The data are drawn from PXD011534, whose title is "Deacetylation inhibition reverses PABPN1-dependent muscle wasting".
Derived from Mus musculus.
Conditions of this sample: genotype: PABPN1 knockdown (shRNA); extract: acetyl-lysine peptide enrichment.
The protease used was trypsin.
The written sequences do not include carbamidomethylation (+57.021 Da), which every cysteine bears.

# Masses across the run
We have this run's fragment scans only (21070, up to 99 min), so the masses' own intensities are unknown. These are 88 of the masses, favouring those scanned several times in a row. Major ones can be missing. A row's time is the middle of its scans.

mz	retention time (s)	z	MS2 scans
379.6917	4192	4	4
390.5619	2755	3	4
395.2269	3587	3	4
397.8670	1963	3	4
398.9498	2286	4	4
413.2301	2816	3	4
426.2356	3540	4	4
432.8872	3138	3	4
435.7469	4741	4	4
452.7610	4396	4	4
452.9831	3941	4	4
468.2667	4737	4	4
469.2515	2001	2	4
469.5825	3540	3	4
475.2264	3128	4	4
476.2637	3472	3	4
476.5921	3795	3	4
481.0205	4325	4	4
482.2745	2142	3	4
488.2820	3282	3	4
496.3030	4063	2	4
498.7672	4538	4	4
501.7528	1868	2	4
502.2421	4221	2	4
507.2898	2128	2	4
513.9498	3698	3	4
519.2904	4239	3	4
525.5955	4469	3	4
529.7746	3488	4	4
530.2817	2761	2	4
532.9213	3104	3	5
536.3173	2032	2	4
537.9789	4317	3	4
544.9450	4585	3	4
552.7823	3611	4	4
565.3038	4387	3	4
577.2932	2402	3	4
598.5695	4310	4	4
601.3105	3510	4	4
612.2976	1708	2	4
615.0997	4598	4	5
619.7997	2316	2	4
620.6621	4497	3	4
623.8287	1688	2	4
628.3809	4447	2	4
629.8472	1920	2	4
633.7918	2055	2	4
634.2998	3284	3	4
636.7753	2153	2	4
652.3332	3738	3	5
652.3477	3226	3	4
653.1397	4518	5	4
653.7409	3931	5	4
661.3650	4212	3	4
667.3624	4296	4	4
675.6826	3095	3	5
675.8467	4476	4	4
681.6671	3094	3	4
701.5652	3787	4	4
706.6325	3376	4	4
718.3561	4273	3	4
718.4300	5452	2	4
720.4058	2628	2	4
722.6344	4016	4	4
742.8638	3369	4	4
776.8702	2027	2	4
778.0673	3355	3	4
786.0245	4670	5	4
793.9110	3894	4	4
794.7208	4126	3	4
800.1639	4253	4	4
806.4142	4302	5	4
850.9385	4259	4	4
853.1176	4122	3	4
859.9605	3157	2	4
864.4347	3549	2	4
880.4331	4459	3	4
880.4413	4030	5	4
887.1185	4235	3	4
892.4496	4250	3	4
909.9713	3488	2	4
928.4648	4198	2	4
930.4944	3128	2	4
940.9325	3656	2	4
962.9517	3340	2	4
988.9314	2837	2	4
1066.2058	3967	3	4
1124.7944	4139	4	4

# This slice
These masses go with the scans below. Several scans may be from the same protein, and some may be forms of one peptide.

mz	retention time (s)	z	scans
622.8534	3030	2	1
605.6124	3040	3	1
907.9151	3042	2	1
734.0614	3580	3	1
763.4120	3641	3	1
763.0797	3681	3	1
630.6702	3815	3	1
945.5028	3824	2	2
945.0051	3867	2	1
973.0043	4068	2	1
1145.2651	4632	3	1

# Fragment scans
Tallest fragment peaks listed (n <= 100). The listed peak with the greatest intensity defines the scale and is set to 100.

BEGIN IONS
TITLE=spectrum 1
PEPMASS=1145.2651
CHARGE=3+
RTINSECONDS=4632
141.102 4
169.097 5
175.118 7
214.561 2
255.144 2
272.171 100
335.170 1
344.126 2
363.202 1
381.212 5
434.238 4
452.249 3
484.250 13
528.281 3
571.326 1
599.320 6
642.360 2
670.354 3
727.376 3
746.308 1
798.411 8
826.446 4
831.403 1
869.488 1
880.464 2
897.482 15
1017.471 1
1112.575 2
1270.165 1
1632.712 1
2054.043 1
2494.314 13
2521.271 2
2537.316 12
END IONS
Best hit: APPSVFAQVPQAPPVLVFK[+42.0106]LTADFRDDPDPR via the M+1 peak, probability 80% / APPSVFAQVPQ[+0.9840]APPVLVFK[+42.0106]LTADFRDDPDPR, probability 10%
Explained peaks for the first candidate: {"175.118": "y1", "272.171": "y2", "484.250": "y4", "1017.471": "y8", "169.097": "b2", "452.249": "b5", "599.320": "b6", "670.354": "b7", "798.411": "b8", "897.482": "b9", "255.144": "y2-NH3", "335.170": "b4-H2O", "434.238": "b5-H2O", "141.102": "a2", "571.326": "a6", "642.360": "a7", "869.488": "a9", "381.212": "int. PPSV", "528.281": "int. PPSVF"}

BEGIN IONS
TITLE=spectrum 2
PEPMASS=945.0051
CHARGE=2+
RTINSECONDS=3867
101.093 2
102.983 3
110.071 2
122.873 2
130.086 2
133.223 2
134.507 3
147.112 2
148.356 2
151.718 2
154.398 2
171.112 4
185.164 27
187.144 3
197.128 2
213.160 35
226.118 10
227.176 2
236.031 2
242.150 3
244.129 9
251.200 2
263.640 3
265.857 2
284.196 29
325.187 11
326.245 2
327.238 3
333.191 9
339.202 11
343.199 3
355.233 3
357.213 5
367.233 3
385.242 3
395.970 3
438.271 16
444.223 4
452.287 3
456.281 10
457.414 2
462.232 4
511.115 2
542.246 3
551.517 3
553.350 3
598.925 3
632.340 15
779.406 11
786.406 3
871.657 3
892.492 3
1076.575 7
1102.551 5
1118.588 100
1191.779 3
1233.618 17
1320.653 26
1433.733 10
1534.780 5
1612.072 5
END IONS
Best hit: IVAATLSDPELFK[+42.0106]EWK, probability 99%
Explained peaks: {"147.112": "y1", "333.191": "y2", "462.232": "y3", "632.340": "y4", "779.406": "y5", "892.492": "y6", "1118.588": "y8", "1233.618": "y9", "1320.653": "y10", "1433.733": "y11", "1534.780": "y12", "213.160": "b2", "284.196": "b3", "355.233": "b4", "456.281": "b5", "130.086": "y1-NH3", "444.223": "y3-H2O", "438.271": "b5-H2O", "185.164": "a2", "327.238": "a4", "171.112": "int. VA", "226.118": "int. AAT-H2O", "242.150": "int. VAA", "244.129": "int. AAT", "343.199": "int. VAAT", "357.213": "int. AATL", "786.406": "int. PELFK[+42.0106]E"}

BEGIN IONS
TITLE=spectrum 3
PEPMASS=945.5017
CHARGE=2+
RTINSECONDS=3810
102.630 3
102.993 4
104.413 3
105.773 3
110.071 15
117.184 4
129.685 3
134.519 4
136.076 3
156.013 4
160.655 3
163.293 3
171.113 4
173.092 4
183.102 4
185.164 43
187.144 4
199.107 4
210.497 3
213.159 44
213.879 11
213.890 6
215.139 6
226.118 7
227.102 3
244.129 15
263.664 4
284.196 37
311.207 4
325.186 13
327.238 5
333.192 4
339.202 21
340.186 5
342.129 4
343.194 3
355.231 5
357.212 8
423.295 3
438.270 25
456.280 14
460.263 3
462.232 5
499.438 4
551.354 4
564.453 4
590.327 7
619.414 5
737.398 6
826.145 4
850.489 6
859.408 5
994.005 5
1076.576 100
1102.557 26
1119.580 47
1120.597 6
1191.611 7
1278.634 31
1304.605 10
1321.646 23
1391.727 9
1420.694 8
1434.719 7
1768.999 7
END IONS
Best hit: no reliable match

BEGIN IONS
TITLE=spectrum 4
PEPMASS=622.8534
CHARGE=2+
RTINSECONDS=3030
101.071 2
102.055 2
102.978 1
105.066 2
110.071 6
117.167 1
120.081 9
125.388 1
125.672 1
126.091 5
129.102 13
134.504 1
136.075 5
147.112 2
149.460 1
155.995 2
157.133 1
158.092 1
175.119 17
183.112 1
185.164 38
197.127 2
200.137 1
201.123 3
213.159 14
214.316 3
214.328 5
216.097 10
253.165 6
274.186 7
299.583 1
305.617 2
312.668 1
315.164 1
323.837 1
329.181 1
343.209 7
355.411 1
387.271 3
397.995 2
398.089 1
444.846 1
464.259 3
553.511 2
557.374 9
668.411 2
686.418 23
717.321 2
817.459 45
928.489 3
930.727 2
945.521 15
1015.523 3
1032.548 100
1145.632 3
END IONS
Best hit: VLSQMEK[+42.0106]IVR, probability 99%
Explained peaks: {"175.119": "y1", "274.186": "y2", "387.271": "y3", "557.374": "y4", "686.418": "y5", "817.459": "y6", "945.521": "y7", "1032.548": "y8", "1145.632": "y9", "213.159": "b2", "158.092": "y1-NH3", "668.411": "y5-H2O", "928.489": "y7-NH3", "464.259": "y7-H2O²⁺", "1015.523": "y8-NH3", "185.164": "a2", "183.112": "int. LS-H2O", "201.123": "int. LS", "216.097": "int. SQ", "329.181": "int. LSQ", "101.071": "imm Q", "102.055": "imm E", "126.091": "imm K(ac)-NH3"}

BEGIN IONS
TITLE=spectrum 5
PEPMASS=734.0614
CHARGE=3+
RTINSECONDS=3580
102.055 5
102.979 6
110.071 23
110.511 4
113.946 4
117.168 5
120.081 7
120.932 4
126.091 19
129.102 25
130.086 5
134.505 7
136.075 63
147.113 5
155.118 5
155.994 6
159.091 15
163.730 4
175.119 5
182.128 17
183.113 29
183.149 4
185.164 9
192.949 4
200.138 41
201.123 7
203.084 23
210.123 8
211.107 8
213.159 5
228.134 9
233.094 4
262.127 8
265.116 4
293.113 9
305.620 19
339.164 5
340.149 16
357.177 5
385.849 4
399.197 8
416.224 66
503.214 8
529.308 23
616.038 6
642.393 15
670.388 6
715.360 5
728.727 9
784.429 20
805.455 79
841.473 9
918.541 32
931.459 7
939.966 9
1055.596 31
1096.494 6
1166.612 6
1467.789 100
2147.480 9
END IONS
Best hit: QVEYLVNEK[+42.0106]HIYLLPSGR, probability 99%
Explained peaks: {"175.119": "y1", "416.224": "y4", "529.308": "y5", "642.393": "y6", "805.455": "y7", "918.541": "y8", "1055.596": "y9", "784.429": "y13²⁺", "228.134": "b2", "357.177": "b3", "399.197": "y4-NH3", "210.123": "b2-H2O", "211.107": "b2-NH3", "339.164": "b3-H2O", "340.149": "b3-NH3", "503.214": "b4-NH3", "715.360": "b6-NH3", "200.138": "a2", "185.164": "int. LV-CO", "213.159": "int. LV", "265.116": "int. EY-CO", "293.113": "int. EY", "102.055": "imm E", "110.071": "imm H", "126.091": "imm K(ac)-NH3", "136.075": "imm Y"}

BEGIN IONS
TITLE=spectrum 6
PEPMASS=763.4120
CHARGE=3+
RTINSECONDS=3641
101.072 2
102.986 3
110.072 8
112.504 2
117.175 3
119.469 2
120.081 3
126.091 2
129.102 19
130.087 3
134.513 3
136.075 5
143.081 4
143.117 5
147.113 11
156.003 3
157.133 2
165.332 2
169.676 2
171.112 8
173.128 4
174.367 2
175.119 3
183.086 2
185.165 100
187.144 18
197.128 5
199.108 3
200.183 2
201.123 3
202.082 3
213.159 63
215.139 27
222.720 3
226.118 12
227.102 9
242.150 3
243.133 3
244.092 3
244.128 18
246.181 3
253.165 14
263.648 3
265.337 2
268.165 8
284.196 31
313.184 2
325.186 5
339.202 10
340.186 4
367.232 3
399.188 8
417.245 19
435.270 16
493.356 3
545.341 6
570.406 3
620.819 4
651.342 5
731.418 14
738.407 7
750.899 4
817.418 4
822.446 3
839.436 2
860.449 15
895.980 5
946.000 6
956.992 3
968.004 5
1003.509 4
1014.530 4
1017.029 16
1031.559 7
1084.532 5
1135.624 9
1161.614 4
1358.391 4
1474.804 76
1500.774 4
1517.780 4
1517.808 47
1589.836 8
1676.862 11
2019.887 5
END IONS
Best hit: IVAATLSDPELFK[+42.0106]EWKGNVK via the M+1 peak, probability 50% / [+42.0106]-IVAATLSDPELFKEWKGNVK via the M+1 peak, probability 40%
Explained peaks for the first candidate: {"147.113": "y1", "246.181": "y2", "417.245": "y4", "545.341": "y5", "731.418": "y6", "213.159": "b2", "284.196": "b3", "129.102": "y1-H2O", "130.087": "y1-NH3", "185.165": "a2", "226.118": "int. AAT-H2O", "242.150": "int. VAA", "244.128": "int. AAT", "340.186": "int. PEL", "120.081": "imm F", "126.091": "imm K(ac)-NH3", "143.117": "imm K(ac)"}

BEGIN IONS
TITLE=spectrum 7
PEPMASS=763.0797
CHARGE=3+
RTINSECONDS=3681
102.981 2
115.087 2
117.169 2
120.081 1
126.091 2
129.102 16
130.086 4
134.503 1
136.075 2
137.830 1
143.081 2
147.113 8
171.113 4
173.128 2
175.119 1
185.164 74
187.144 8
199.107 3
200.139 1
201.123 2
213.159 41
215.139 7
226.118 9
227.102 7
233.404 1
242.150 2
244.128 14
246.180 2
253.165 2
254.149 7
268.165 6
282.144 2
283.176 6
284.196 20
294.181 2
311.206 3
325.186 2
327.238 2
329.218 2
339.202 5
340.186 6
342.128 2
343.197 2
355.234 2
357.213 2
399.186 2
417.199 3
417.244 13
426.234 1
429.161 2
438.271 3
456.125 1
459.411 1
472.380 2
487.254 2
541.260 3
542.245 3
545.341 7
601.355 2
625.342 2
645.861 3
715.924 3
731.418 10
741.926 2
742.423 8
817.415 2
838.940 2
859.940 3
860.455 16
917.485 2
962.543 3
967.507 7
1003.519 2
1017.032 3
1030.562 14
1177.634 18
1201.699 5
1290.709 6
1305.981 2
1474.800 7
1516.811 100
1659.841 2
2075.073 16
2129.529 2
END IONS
Against scan 2, this peptide measures about 398.22 Da heavier. Recurring here: that scan's b2, b3, b4 and y1. Shifted by that mass: scan 2's y2 to 731.418 (y6 here), y3 to 860.455 (y7 here), y4 to 1030.562 (y8 here), y5 to 1177.634 (y9 here), y6 to 1290.709 (y10 here).
Best hit: IVAATLSDPELFK[+42.0106]EWKGNVK, probability 99%
Explained peaks: {"147.113": "y1", "246.180": "y2", "417.244": "y4", "545.341": "y5", "731.418": "y6", "860.455": "y7", "1030.562": "y8", "1177.634": "y9", "1290.709": "y10", "645.861": "y10²⁺", "1516.811": "y12", "859.940": "y14²⁺", "2075.073": "y18", "213.159": "b2", "284.196": "b3", "355.234": "b4", "129.102": "y1-H2O", "130.086": "y1-NH3", "343.197": "y3-NH3", "438.271": "b5-H2O", "185.164": "a2", "327.238": "a4", "115.087": "int. AA-CO", "143.081": "int. AA", "171.113": "int. VA", "173.128": "int. LS-CO", "187.144": "int. TL-CO", "199.107": "int. PE-CO", "201.123": "int. LS", "215.139": "int. TL", "226.118": "int. AAT-H2O", "227.102": "int. PE", "242.150": "int. VAA", "244.128": "int. AAT", "340.186": "int. PEL", "342.128": "int. DPE", "357.213": "int. AATL", "417.199": "int. TLSD", "429.161": "int. SDPE", "487.254": "int. PELF", "120.081": "imm F", "126.091": "imm K(ac)-NH3"}

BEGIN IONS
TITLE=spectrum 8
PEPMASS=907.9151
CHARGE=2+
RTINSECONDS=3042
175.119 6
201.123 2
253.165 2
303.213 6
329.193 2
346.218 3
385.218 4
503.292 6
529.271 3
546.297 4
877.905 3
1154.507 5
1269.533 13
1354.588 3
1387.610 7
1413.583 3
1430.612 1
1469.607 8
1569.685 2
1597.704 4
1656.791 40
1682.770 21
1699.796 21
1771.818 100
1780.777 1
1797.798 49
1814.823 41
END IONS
Best hit: DIRPYCYWDAEK[+43.0058]R, probability 85%
Explained peaks: {"175.119": "y1", "346.218": "y2", "546.297": "y4", "1430.612": "y10", "1699.796": "y12", "385.218": "b3", "1154.507": "b8", "1269.533": "b9", "1469.607": "b11", "329.193": "y2-NH3", "529.271": "y4-NH3", "1413.583": "y10-NH3", "1569.685": "y11-NH3", "1682.770": "y12-NH3", "201.123": "a2", "1814.823": "parent"}

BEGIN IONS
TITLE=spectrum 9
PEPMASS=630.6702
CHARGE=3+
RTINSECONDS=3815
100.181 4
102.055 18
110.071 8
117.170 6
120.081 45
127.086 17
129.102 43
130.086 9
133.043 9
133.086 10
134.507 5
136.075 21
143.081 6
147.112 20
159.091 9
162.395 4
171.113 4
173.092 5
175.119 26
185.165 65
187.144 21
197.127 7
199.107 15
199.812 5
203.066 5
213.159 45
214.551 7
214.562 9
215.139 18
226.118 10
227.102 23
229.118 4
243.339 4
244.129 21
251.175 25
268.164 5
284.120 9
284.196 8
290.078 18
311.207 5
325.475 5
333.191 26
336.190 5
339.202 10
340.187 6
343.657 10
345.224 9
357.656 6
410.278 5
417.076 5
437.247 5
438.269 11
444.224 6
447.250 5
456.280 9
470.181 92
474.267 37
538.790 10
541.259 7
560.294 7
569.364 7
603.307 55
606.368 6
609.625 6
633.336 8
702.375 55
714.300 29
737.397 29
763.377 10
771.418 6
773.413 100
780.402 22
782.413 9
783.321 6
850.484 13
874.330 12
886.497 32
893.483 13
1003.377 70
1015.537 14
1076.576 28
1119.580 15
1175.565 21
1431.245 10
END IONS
Relative to scan 2, this peptide measures about 0.99 Da heavier. Recurring here: scan 2's b2, b3, b5, y1 and y2. Moved by the same mass: that scan's y4 to 633.336, y5 to 780.402, y6 to 893.483, y8 to 1119.580.
Best hit: IVAATLSDPELFK[+43.0058]EWK, probability 90%
Explained peaks: {"147.112": "y1", "333.191": "y2", "633.336": "y4", "780.402": "y5", "893.483": "y6", "447.250": "y6²⁺", "1119.580": "y8", "560.294": "y8²⁺", "213.159": "b2", "284.196": "b3", "456.280": "b5", "569.364": "b6", "771.418": "b8", "129.102": "y1-H2O", "130.086": "y1-NH3", "444.224": "y3-H2O", "763.377": "y5-NH3", "438.269": "b5-H2O", "185.165": "a2", "226.118": "int. AAT-H2O", "244.129": "int. AAT", "340.187": "int. PEL", "102.055": "imm E", "120.081": "imm F", "159.091": "imm W"}

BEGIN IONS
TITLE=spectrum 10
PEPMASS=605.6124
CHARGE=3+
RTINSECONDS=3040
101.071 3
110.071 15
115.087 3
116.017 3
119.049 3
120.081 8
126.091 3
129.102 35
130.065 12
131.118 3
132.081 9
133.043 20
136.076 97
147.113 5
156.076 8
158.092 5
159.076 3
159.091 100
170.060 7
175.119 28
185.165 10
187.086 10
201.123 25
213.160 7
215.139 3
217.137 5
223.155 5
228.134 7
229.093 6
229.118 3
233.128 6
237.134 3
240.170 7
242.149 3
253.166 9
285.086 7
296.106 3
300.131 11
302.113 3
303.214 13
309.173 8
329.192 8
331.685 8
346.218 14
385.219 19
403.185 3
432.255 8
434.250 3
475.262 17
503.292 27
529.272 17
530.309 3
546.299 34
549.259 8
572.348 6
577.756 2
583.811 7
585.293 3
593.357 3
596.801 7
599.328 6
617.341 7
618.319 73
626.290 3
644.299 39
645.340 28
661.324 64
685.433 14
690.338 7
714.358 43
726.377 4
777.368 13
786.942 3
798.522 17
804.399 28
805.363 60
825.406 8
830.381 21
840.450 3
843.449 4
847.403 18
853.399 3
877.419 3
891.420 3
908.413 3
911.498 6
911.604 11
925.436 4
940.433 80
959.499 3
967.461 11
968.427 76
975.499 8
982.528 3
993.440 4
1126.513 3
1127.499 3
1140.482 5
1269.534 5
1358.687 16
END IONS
The same neutral mass as scan 8, in a different charge state and at about the same time. Recurring here: scan 8's b3, b9, y1, y2 and y4.
Best hit: DIRPYCYWDAEK[+43.0058]R, probability 90%
Explained peaks: {"175.119": "y1", "346.218": "y2", "475.262": "y3", "546.299": "y4", "661.324": "y5", "847.403": "y6", "229.118": "b2", "385.219": "b3", "645.340": "b5", "805.363": "b6", "403.185": "b6²⁺", "968.427": "b7", "577.756": "b8²⁺", "1269.534": "b9", "158.092": "y1-NH3", "329.192": "y2-NH3", "529.272": "y4-NH3", "644.299": "y5-NH3", "830.381": "y6-NH3", "993.440": "y7-NH3", "233.128": "b4-NH3²⁺", "201.123": "a2", "617.341": "a5", "777.368": "a6", "940.433": "a7", "302.113": "int. WD", "530.309": "int. IRPY", "133.043": "imm C(cam)", "136.076": "imm Y", "159.091": "imm W"}

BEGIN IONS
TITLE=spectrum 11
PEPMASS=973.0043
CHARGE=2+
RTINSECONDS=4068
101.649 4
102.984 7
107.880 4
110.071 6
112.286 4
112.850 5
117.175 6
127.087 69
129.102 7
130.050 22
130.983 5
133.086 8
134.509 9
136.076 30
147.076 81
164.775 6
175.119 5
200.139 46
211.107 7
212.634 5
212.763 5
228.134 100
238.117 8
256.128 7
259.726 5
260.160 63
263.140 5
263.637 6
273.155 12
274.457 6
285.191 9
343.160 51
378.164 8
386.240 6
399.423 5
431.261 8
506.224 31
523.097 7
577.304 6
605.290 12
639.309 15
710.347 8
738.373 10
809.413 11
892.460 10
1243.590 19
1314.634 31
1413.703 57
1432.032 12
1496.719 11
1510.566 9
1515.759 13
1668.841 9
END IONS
Best hit: NLDYVATSIHEAVTK[+42.0106]IQ via the M+1 peak, probability 99%
Explained peaks: {"147.076": "y1", "260.160": "y2", "228.134": "b2", "343.160": "b3", "506.224": "b4", "605.290": "b5", "1243.590": "b11", "1314.634": "b12", "1413.703": "b13", "130.050": "y1-NH3", "211.107": "b2-NH3", "1496.719": "b14-H2O", "200.139": "a2", "263.140": "int. YV", "378.164": "int. DYV", "110.071": "imm H", "136.076": "imm Y"}

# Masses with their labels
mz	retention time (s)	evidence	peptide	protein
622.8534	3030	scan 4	VLSQMEK[+42.0106]IVR	Got1
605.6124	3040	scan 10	DIRPYCYWDAEK[+43.0058]R	Got1
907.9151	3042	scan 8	DIRPYCYWDAEK[+43.0058]R	Got1
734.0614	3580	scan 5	QVEYLVNEK[+42.0106]HIYLLPSGR	Got1
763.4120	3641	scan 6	IVAATLSDPELFK[+42.0106]EWKGNVK via the M+1 peak (site uncertain)	Got1
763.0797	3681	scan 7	IVAATLSDPELFK[+42.0106]EWKGNVK	Got1
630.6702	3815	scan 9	IVAATLSDPELFK[+43.0058]EWK	Got1
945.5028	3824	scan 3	unknown	-
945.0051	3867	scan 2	IVAATLSDPELFK[+42.0106]EWK	Got1
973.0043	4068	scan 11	NLDYVATSIHEAVTK[+42.0106]IQ via the M+1 peak	Got1
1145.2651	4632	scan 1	APPSVFAQVPQAPPVLVFK[+42.0106]LTADFRDDPDPR via the M+1 peak (uncertain)	Got1

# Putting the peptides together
- Scans 1, 2, 4, 5, 6, 7, 8, 9, 10 and 11: 7 peptides of Aspartate aminotransferase, cytoplasmic (Got1, P05201). These scans cover residues 2-32, 155-167, 284-293, 306-325, 370-387 and 397-413 of its 413 residues.